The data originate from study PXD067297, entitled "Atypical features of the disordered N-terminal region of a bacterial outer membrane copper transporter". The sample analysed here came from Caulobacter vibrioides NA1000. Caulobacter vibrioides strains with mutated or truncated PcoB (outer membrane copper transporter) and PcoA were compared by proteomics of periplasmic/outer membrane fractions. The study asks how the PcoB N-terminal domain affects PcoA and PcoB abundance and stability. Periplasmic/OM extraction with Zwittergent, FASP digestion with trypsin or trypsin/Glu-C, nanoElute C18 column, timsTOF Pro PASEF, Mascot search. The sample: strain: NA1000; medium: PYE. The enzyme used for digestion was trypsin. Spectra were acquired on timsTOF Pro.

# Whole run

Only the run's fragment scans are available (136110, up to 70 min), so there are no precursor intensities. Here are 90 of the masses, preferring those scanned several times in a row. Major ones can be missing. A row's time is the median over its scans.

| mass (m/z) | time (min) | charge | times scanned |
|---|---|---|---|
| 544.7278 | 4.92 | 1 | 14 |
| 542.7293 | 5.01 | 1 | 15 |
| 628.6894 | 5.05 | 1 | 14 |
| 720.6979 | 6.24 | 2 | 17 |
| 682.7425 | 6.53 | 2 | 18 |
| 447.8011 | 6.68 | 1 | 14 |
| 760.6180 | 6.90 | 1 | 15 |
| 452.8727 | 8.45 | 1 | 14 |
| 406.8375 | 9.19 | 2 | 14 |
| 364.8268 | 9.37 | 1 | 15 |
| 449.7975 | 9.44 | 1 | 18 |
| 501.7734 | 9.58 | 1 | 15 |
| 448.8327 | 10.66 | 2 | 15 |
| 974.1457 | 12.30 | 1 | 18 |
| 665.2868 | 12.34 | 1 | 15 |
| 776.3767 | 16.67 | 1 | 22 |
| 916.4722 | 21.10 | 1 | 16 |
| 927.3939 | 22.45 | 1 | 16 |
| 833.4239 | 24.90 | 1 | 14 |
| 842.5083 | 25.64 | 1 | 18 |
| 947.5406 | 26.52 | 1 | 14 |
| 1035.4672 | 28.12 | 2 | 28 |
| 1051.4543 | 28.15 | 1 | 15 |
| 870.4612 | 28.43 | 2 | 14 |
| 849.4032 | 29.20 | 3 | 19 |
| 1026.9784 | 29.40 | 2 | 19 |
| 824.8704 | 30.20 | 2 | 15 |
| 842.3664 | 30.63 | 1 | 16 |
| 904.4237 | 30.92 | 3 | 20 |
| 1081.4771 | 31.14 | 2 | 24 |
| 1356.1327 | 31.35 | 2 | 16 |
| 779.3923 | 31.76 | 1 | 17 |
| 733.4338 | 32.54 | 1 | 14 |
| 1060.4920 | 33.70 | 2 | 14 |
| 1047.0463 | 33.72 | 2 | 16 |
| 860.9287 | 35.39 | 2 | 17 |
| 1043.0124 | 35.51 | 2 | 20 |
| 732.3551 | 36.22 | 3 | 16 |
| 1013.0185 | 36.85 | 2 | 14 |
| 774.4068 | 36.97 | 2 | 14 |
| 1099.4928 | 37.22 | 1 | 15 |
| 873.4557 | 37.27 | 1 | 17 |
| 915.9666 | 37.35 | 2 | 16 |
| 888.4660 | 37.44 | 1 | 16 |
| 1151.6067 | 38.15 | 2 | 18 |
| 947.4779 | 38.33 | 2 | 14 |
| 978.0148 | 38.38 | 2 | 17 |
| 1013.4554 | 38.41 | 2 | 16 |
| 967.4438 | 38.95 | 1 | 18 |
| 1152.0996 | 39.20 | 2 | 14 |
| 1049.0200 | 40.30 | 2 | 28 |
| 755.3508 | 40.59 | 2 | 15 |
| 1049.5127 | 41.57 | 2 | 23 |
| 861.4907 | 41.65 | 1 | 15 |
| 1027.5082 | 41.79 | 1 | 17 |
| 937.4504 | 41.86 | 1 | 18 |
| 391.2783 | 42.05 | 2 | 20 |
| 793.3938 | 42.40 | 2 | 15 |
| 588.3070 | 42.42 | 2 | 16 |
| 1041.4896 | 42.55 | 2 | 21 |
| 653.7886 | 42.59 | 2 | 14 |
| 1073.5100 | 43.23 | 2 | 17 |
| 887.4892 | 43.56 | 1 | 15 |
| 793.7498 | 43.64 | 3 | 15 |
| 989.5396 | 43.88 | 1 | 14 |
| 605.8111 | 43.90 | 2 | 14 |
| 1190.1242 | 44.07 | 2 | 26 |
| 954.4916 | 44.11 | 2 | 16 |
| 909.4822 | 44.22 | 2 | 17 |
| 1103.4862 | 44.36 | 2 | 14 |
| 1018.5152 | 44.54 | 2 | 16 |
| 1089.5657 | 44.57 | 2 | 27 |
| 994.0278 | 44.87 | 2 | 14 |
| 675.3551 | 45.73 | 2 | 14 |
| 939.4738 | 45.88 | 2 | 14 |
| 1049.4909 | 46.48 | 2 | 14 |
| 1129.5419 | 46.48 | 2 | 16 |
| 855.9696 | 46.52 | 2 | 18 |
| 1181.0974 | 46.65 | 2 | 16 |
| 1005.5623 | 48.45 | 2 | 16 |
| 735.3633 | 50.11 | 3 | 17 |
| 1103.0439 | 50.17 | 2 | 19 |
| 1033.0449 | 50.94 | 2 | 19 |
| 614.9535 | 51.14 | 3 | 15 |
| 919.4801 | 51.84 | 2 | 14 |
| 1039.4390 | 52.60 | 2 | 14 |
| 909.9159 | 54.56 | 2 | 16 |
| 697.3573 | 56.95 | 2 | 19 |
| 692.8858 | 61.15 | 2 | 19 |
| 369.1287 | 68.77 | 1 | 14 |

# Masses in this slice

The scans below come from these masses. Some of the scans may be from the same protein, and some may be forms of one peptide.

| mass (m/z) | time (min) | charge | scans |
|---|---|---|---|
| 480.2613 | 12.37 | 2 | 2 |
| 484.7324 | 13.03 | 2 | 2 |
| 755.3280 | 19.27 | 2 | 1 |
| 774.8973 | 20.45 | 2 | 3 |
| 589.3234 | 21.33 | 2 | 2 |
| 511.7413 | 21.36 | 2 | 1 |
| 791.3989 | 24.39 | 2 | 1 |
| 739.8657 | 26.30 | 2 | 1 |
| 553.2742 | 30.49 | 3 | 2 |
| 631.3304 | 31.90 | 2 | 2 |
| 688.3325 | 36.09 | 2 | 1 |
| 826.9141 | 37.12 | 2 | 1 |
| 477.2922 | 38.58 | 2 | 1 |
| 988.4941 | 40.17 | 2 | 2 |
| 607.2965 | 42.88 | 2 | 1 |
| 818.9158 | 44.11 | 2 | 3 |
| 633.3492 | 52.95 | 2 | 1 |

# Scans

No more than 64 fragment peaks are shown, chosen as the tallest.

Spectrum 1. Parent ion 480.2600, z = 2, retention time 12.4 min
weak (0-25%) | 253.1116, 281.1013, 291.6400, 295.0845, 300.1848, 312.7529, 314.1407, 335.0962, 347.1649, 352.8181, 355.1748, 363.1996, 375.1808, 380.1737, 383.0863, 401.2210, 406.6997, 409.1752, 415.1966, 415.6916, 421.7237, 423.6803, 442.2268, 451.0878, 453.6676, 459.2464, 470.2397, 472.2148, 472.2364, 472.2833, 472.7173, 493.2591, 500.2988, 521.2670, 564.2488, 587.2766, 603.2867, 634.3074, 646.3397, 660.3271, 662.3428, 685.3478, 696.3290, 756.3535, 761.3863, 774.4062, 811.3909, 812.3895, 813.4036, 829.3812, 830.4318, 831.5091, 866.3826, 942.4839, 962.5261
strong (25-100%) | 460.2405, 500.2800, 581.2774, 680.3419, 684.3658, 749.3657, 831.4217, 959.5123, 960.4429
What it could be:
- KGGASVPSEK (near certain)
Source protein: General stress protein GsiB (CCNA_01236, A0A0H3C7G4)
Identified fragments:
401.2210,b5
442.2268,y4-H2O
460.2405,y4
500.2800,b6
646.3397,y6
684.3658,b8
774.4062,y8
813.4036,b9
831.4217,y9
959.5123,prec

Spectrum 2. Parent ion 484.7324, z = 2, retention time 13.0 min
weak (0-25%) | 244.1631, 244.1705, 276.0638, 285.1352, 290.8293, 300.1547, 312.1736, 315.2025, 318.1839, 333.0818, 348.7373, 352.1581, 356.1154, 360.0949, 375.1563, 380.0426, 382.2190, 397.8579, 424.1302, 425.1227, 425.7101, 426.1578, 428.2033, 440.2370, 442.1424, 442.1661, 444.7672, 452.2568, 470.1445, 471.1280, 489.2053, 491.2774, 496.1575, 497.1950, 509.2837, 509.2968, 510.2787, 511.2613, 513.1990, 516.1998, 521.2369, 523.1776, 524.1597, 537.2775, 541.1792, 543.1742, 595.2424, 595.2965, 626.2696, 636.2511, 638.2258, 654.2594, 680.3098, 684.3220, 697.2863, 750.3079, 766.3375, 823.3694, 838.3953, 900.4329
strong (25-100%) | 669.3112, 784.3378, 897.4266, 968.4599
What it could be:
- AIDC(+57.02)GHAPK (near certain)
Source protein: 23S rRNA methyltransferase (CCNA_01245, A0A0H3C6W2)
Identified fragments:
244.1631,y2
276.0638,int(DC(+57.02))
300.1547,b3
315.2025,y3
452.2568,y4
470.1445,int(DC(+57.02)GH)
509.2837,y5
626.2696,a6
636.2511,b6-H2O
654.2594,b6
669.3112,y6
766.3375,y7-H2O
784.3378,y7
897.4266,y8
968.4599,prec

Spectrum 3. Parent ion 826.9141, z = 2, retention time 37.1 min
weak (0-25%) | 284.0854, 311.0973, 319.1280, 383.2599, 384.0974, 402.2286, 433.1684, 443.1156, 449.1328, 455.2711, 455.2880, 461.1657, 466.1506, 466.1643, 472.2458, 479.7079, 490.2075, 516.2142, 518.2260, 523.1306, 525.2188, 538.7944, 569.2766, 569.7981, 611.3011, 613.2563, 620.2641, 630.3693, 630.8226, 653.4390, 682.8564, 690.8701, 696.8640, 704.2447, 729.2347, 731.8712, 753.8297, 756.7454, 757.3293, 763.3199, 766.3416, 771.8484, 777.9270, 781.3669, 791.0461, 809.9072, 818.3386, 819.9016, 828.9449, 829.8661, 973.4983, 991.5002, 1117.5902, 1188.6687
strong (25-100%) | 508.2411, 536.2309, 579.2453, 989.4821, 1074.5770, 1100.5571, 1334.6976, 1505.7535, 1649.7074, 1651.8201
What it could be:
- SADYVKPSLILM(+15.99)GNE (toss-up)
Source protein: 23S rRNA methyltransferase (CCNA_01245, A0A0H3C6W2), if the peptide is right
Identified fragments:
319.1280,y3
449.1328,y4-NH3
466.1643,y4
472.2458,b9-H2O^2+
508.2411,a5
518.2260,b5-H2O
536.2309,b5
579.2453,y5
989.4821,y9
1074.5770,b10
1100.5571,y10-NH3
1117.5902,y10
1334.6976,b12
1505.7535,b14

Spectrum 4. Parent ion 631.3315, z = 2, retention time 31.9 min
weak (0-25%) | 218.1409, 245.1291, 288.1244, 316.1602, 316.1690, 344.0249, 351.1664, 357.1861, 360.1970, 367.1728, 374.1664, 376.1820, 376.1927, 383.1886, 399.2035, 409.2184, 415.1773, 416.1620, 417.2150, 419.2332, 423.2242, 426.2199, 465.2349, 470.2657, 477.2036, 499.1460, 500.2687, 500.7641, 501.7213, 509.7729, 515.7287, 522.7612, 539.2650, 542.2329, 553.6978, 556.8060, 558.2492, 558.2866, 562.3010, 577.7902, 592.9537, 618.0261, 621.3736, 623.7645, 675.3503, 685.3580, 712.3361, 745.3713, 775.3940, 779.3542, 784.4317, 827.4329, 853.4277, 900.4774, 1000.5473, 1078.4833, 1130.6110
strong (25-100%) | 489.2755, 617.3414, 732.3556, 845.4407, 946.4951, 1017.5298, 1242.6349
What it could be:
- MIATLDQISGGR (near certain)
Source protein: Alkanesulfonate monooxygenase (CCNA_01227, A0A0H3C8Y1)
Identified fragments:
245.1291,b2
316.1690,b3
376.1927,y4
399.2035,b4-H2O
417.2150,b4
423.2242,y8^2+
465.2349,y9-NH3^2+
489.2755,y5
500.2687,y10-H2O^2+
500.7641,y10-NH3^2+
556.8060,y11-H2O^2+
617.3414,y6
732.3556,y7
827.4329,y8-H2O
845.4407,y8
946.4951,y9
1017.5298,y10
1130.6110,y11
Further peaks fit a co-eluting peptide: FSQNYLVAYR (2+), giving y3 409.2184, b4 477.2036, y5 621.3736, y6 784.4317

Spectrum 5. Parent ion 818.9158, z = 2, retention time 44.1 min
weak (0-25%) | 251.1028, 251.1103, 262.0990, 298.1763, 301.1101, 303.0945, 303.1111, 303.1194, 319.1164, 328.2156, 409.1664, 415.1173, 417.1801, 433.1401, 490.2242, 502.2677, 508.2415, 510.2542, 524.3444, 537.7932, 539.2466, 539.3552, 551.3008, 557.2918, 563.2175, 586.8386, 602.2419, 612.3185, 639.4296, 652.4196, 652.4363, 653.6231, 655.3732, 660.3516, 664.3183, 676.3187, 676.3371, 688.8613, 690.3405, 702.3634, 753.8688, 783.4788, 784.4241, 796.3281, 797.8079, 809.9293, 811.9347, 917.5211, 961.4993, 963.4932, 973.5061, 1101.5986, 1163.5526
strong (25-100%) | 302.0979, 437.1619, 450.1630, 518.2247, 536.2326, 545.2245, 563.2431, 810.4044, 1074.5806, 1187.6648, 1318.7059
What it could be:
- SADYVKPSLILMGNE (near certain)
Source protein: 23S rRNA methyltransferase (CCNA_01245, A0A0H3C6W2)
Identified fragments:
262.0990,y2
298.1763,int(PSL)
301.1101,y3-H2O
302.0979,y3-NH3
303.1111,int(MGN)
433.1401,y4-NH3
437.1619,b4
450.1630,y4
508.2415,a5
518.2247,b5-H2O
524.3444,int(PSLIL)
536.2326,b5
537.7932,b10^2+
551.3008,y10^2+
563.2431,y5
664.3183,b6
676.3371,y6
810.4044,prec-NH3^2+
961.4993,b9
973.5061,y9
1074.5806,b10
1101.5986,y10
1187.6648,b11
1318.7059,b12

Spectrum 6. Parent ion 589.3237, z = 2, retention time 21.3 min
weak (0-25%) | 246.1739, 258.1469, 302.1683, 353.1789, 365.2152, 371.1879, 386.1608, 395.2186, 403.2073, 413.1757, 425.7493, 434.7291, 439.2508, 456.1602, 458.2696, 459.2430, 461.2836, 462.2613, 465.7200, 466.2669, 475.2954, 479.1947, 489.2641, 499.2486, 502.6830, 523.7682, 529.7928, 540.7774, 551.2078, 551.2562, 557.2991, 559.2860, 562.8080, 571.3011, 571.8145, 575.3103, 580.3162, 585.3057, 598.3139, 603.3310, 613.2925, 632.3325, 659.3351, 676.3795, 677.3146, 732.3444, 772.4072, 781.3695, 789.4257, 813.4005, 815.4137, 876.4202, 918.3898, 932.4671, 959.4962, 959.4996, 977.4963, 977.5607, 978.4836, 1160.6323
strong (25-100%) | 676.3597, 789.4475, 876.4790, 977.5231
What it could be:
- TVTSLTNNTVK (near certain)
Source protein: 23S rRNA methyltransferase (CCNA_01245, A0A0H3C6W2)
Identified fragments:
302.1683,b3
371.1879,b4-H2O
489.2641,y9^2+
529.7928,y10-H2O^2+
557.2991,y5-H2O
575.3103,y5
580.3162,prec-H2O^2+
603.3310,b6
659.3351,y6-NH3
676.3597,y6
772.4072,y7-NH3
789.4475,y7
813.4005,b8-H2O
876.4790,y8
932.4671,b9
959.4996,y9-H2O
977.5231,y9

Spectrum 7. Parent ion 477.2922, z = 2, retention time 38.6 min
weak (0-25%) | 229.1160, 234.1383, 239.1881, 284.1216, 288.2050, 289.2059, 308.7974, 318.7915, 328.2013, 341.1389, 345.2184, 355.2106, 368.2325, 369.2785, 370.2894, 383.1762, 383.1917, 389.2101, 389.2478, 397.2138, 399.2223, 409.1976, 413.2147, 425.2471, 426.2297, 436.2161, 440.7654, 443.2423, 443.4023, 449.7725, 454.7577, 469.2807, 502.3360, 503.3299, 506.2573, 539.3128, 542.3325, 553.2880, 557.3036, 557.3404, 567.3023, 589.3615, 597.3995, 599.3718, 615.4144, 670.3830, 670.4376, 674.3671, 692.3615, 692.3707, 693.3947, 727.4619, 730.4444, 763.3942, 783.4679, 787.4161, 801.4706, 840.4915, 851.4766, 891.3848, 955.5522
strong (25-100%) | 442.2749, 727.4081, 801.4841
What it could be:
- ILGLDPGLR (near certain)
Source protein: Crossover junction endodeoxyribonuclease RuvC (ruvC, Q9A3G6)
Identified fragments:
229.1160,int(LD)
288.2050,y2
328.2013,y3-NH3
345.2184,y3
383.1917,int(GLDP)
399.2223,int(LGLD)
425.2471,y4-NH3
442.2749,y4
557.3036,y5
670.3830,y6
727.4081,y7
840.4915,y8
Further peaks fit a co-eluting peptide: GPADLLTLR (2+), giving y3 389.2478, y4 502.3360, y5 615.4144, y6 730.4444, y7 801.4841

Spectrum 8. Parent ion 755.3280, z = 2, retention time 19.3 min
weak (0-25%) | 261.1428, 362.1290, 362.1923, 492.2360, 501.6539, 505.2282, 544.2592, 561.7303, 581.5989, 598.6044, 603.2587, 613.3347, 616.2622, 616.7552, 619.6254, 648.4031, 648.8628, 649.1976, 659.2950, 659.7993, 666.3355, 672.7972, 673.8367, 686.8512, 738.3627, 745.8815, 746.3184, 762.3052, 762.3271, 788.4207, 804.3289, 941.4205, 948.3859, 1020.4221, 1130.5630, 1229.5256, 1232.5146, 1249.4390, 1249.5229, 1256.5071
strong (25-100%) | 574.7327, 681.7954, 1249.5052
What it could be:
- SGHDLHDADAETIE (toss-up)
Source protein: Tyrosine recombinase XerD (xerD, Q9A437), if the peptide is right
Identified fragments:
261.1428,y2
362.1923,y3
544.2592,y5-H2O
574.7327,b11^2+
616.2622,b12-H2O^2+
659.2950,y6-H2O
672.7972,b13-H2O^2+
681.7954,b13^2+
746.3184,prec-H2O^2+
762.3271,b7
948.3859,b9
1249.5052,b12

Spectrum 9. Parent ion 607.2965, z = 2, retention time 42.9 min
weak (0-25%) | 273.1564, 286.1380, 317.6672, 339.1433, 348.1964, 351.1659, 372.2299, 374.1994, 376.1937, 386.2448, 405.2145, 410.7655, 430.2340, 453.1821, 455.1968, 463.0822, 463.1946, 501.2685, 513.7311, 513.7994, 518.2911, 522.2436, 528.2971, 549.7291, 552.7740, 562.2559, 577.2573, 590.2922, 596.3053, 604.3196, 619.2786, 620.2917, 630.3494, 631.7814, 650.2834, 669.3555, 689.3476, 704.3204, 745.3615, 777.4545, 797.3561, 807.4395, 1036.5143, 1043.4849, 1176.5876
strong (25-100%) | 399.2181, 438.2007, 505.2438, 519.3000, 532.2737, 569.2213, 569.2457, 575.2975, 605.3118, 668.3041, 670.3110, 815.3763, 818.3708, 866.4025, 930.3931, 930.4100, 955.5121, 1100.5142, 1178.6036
What it could be:
- IGLDFVMSM(+15.99)GK (near certain)
Source protein: Alkanesulfonate monooxygenase (CCNA_01227, A0A0H3C8Y1)
Identified fragments:
286.1380,int(GLD)
351.1659,y3
374.1994,y4-CH4SO
399.2181,b4
438.2007,y4
505.2438,y5-CH4SO
513.7311,y9-NH3^2+
522.2436,y9^2+
569.2457,y5
575.2975,prec-CH4SO^2+
668.3041,y6
797.3561,y7-H2O
815.3763,y7
866.4025,y8-CH4SO
930.4100,y8
1036.5143,y10-CH4SO
1043.4849,y9
1100.5142,y10

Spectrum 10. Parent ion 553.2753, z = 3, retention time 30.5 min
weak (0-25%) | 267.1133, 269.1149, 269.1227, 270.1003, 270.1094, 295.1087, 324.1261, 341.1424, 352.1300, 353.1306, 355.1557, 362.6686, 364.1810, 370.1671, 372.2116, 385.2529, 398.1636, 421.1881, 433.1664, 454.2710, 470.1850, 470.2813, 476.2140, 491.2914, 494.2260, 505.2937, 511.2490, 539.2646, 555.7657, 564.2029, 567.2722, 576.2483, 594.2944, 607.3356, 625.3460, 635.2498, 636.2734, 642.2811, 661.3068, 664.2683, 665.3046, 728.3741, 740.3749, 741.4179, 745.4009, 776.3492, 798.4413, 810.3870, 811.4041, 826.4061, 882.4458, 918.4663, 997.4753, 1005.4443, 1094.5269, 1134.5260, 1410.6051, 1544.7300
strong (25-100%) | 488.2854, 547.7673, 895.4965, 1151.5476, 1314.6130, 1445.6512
What it could be:
- IVMYGPDAADHPMLK (near certain)
Source protein: 23S rRNA methyltransferase (CCNA_01245, A0A0H3C6W2)
Identified fragments:
267.1133,int(MY-CO)
270.1094,int(GPD)
295.1087,int(MY)
341.1424,int(GPDA)
352.1300,int(MYG)
470.1850,int(PDAAD)
470.2813,y4-H2O
488.2854,y4
547.7673,y10^2+
567.2722,y11-H2O^2+
625.3460,y5
740.3749,y6
811.4041,y7
882.4458,y8
997.4753,y9
1094.5269,y10
1134.5260,y11-NH3
1151.5476,y11
1314.6130,y12
1445.6512,y13
1544.7300,y14

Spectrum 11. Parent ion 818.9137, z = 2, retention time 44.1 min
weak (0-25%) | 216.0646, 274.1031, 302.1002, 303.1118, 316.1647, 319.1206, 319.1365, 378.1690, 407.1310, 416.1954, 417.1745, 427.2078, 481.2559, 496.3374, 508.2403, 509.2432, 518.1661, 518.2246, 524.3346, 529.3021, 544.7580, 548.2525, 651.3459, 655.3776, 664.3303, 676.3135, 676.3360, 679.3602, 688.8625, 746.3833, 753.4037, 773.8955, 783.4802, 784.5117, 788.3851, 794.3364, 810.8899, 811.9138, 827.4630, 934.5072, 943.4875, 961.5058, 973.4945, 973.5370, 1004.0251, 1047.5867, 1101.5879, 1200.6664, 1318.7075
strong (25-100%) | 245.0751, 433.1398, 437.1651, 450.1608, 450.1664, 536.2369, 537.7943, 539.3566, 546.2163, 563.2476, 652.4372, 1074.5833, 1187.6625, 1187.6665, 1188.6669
Same precursor as scan 5 and at about the same time. The peaks in common include that scan's b10^2+, b11, b12, y4, y5, y6, y9 and y10.
What it could be:
- SADYVKPSLILMGNE (near certain)
Source protein: 23S rRNA methyltransferase (CCNA_01245, A0A0H3C6W2)
Identified fragments:
245.0751,y2-NH3
274.1031,b3
302.1002,y3-NH3
303.1118,int(MGN)
319.1206,y3
378.1690,int(DYV)
416.1954,b8-NH3^2+
433.1398,y4-NH3
437.1651,b4
450.1664,y4
481.2559,b9^2+
508.2403,a5
518.2246,b5-H2O
536.2369,b5
537.7943,b10^2+
546.2163,y5-NH3
563.2476,y5
651.3459,b12-NH3^2+
664.3303,b6
676.3360,y6
679.3602,b13-H2O^2+
943.4875,b9-H2O
961.5058,b9
973.4945,y9
1074.5833,b10
1101.5879,y10
1187.6665,b11
1188.6669,b11 M+1
1200.6664,y11
1318.7075,b12

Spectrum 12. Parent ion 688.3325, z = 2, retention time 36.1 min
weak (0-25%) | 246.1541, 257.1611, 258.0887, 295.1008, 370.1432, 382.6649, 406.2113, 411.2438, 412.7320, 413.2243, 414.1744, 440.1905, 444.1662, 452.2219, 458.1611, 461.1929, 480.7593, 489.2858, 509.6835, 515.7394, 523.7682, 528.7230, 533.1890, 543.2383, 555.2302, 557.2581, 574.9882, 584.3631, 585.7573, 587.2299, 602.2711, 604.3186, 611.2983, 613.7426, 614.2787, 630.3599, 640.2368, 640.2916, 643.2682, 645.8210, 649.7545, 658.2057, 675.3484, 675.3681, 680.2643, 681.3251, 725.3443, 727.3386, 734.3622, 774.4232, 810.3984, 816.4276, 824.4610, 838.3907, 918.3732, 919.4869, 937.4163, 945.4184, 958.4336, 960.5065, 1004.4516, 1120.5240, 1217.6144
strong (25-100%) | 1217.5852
What it could be:
- SAPC(+57.02)WVAMQAVR (near certain)
Source protein: 23S rRNA methyltransferase (CCNA_01245, A0A0H3C6W2)
Identified fragments:
257.1611,y2-NH3
258.0887,int(PC(+57.02))
444.1662,int(PC(+57.02)W)
480.7593,y8^2+
543.2383,int(PC(+57.02)WV)
604.3186,y5
675.3681,y6
774.4232,y7
960.5065,y8
1120.5240,y9
1217.5852,y10

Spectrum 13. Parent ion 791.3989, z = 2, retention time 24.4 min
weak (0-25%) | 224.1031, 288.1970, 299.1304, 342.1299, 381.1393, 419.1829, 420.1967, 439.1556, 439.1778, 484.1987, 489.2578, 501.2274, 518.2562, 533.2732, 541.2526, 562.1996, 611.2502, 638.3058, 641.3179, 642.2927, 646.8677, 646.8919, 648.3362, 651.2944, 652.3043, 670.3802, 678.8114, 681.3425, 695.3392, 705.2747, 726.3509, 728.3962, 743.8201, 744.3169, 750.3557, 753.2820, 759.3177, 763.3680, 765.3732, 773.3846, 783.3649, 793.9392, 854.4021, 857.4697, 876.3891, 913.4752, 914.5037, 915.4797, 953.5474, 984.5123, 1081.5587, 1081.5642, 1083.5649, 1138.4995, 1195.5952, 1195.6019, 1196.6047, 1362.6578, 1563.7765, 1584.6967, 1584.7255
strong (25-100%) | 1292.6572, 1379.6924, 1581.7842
What it could be:
- TTSPNPAGGAPIVDER (near certain)
Source protein: TonB-dependent outer membrane receptor (CCNA_01695, A0A0H3C771)
Identified fragments:
419.1829,y3
484.1987,b5-NH3
501.2274,b5
518.2562,y4
681.3425,y14-H2O^2+
726.3509,b8
728.3962,y6
783.3649,b9
854.4021,b10
913.4752,y9
984.5123,y10
1081.5642,y11
1195.6019,y12
1292.6572,y13
1362.6578,y14-NH3
1379.6924,y14
1581.7842,prec

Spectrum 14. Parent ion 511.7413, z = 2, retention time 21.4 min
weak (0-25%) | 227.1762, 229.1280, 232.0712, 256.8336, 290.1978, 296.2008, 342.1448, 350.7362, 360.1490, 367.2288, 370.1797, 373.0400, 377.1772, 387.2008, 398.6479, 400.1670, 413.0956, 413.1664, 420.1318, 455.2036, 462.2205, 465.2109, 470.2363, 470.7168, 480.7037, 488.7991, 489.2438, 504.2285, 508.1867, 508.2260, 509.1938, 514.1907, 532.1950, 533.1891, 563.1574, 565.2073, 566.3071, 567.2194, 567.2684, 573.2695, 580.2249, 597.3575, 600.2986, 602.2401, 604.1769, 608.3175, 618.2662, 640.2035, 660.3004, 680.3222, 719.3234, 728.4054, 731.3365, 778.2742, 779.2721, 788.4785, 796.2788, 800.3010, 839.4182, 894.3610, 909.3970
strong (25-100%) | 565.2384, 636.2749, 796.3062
What it could be:
- LIC(+57.02)AGMSDR (near certain)
Source protein: Alkanesulfonate monooxygenase (CCNA_01227, A0A0H3C8Y1)
Identified fragments:
227.1762,b2
360.1490,y3-NH3
377.1772,y3
387.2008,b3
455.2036,y8^2+
508.2260,y4
565.2384,y5
618.2662,y6-H2O
636.2749,y6
779.2721,y7-NH3
796.3062,y7
909.3970,y8

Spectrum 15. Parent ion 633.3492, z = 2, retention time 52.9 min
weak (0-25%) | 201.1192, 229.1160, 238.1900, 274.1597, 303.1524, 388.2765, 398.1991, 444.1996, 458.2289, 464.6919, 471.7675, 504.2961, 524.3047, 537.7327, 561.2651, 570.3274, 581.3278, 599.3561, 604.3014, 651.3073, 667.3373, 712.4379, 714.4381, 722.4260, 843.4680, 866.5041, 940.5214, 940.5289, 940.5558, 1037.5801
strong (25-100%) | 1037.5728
What it could be:
- DLPPMLPDVLR (very likely)
Source protein: Capsular polysaccharide biosynthesis protein (CCNA_01924, A0A0H3C935)
Identified fragments:
229.1160,b2
599.3561,y5
667.3373,b6
712.4379,y6
843.4680,y7
940.5289,y8
1037.5801,y9

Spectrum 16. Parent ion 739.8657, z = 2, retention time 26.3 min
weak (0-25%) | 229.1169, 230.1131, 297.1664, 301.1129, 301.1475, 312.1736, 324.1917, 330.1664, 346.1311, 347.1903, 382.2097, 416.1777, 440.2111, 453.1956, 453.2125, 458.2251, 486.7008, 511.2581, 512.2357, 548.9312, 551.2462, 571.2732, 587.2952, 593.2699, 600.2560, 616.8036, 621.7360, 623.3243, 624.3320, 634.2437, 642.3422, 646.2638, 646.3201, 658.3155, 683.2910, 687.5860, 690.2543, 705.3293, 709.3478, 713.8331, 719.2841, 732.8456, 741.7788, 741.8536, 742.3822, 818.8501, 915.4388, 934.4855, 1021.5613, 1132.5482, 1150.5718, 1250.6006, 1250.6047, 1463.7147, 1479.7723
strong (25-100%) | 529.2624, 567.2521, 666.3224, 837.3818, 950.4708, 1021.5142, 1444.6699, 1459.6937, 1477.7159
What it could be:
- IDTQALNGVNYDR (near certain)
Source protein: TonB-dependent outer membrane receptor (CCNA_01695, A0A0H3C771)
Identified fragments:
229.1169,b2
230.1131,int(TQ)
330.1664,b3
416.1777,int(DTQA)
440.2111,b4-H2O
453.2125,y3
458.2251,b4
511.2581,y9^2+
512.2357,b5-NH3
529.2624,b5
567.2521,y4
616.8036,y11-H2O^2+
624.3320,b6-H2O
642.3422,b6
666.3224,y5
705.3293,y6-H2O
837.3818,y7
950.4708,y8
1021.5142,y9
1132.5482,y10-NH3
1250.6047,y11

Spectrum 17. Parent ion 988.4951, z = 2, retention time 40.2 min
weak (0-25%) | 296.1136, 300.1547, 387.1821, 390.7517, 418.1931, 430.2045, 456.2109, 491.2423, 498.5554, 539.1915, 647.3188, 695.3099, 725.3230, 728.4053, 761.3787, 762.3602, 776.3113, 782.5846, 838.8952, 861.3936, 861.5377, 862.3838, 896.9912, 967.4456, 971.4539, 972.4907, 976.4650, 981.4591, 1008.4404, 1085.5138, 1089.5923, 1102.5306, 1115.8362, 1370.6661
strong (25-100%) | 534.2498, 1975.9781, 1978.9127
What it could be:
- DAISSQSATQILNLC(+57.02)AQR (very likely)
Source protein: TonB-dependent outer membrane receptor (CCNA_01695, A0A0H3C771)
Identified fragments:
300.1547,b3
387.1821,b4
456.2109,b5-H2O
534.2498,y4
647.3188,y5
761.3787,y6
861.3936,b9
971.4539,b10-H2O
1085.5138,b11-NH3
1102.5306,b11
1975.9781,prec

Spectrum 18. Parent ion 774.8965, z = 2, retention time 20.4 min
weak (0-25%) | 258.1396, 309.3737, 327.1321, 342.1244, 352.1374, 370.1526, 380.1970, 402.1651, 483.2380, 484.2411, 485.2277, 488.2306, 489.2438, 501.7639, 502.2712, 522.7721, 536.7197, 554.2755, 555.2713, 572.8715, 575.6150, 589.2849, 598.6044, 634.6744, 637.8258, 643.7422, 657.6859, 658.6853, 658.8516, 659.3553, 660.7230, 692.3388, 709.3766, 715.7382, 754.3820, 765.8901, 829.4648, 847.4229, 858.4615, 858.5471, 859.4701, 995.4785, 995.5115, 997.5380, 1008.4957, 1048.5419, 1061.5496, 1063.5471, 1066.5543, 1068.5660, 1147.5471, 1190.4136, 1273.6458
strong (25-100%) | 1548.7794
What it could be:
- MTHIAHGVITPDEK (near certain)
Source protein: Crossover junction endodeoxyribonuclease RuvC (ruvC, Q9A3G6)
Identified fragments:
352.1374,b3-H2O
370.1526,b3
483.2380,b4
488.2306,y4
554.2755,b5
589.2849,y5
658.8516,y12^2+
659.3553,y12^2+ M+1
709.3766,y13^2+
765.8901,prec-H2O^2+
847.4229,b8
858.4615,y8
995.5115,y9
1048.5419,y10-H2O
1061.5496,b10
1066.5543,y10
1273.6458,b12
1548.7794,prec

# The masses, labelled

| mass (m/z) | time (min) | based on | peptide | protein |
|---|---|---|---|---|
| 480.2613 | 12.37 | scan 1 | KGGASVPSEK | General stress protein GsiB (A0A0H3C7G4) |
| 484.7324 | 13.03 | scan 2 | AIDC(+57.02)GHAPK | 23S rRNA methyltransferase (A0A0H3C6W2) |
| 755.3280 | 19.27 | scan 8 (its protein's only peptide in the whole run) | SGHDLHDADAETIE (uncertain) | xerD, if the peptide is right (rests on one peptide) |
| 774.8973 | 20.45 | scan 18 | MTHIAHGVITPDEK | ruvC |
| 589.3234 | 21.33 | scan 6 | TVTSLTNNTVK | 23S rRNA methyltransferase (A0A0H3C6W2) |
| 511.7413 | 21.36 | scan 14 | LIC(+57.02)AGMSDR | Alkanesulfonate monooxygenase (A0A0H3C8Y1) |
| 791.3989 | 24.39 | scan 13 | TTSPNPAGGAPIVDER | TonB-dependent outer membrane receptor (A0A0H3C771) |
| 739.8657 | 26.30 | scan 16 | IDTQALNGVNYDR | TonB-dependent outer membrane receptor (A0A0H3C771) |
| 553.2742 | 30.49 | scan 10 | IVMYGPDAADHPMLK | 23S rRNA methyltransferase (A0A0H3C6W2) |
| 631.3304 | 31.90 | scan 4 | MIATLDQISGGR | Alkanesulfonate monooxygenase (A0A0H3C8Y1) |
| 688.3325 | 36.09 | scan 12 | SAPC(+57.02)WVAMQAVR | 23S rRNA methyltransferase (A0A0H3C6W2) |
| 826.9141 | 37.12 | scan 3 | SADYVKPSLILM(+15.99)GNE (uncertain) | 23S rRNA methyltransferase (A0A0H3C6W2), if the peptide is right |
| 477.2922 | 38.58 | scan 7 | ILGLDPGLR | ruvC |
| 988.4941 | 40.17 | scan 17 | DAISSQSATQILNLC(+57.02)AQR | TonB-dependent outer membrane receptor (A0A0H3C771) |
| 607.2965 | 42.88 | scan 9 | IGLDFVMSM(+15.99)GK | Alkanesulfonate monooxygenase (A0A0H3C8Y1) |
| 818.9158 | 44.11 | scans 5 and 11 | SADYVKPSLILMGNE | 23S rRNA methyltransferase (A0A0H3C6W2) |
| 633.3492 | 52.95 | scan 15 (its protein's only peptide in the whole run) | DLPPMLPDVLR | Capsular polysaccharide biosynthesis protein (A0A0H3C935) (rests on one peptide) |

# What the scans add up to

- Scans 2, 5, 6, 10, 11 and 12: 5 peptides of 23S rRNA methyltransferase (CCNA_01245, A0A0H3C6W2). These scans cover residues 5-15, 43-66, 117-128 and 207-221 of its 263 residues. Scan 3 may belong here too.
- Scans 4, 9 and 14: 3 peptides of Alkanesulfonate monooxygenase (CCNA_01227, A0A0H3C8Y1). These scans cover residues 49-59, 109-120 and 195-203 of its 355 residues.
- Scans 7 and 18: 2 peptides of Crossover junction endodeoxyribonuclease RuvC (ruvC, Q9A3G6). These scans cover residues 11-19 and 33-46 of its 169 residues.
- Scans 13, 16 and 17: 3 peptides of TonB-dependent outer membrane receptor (CCNA_01695, A0A0H3C771). These scans cover residues 465-477, 759-776 and 840-855 of its 970 residues.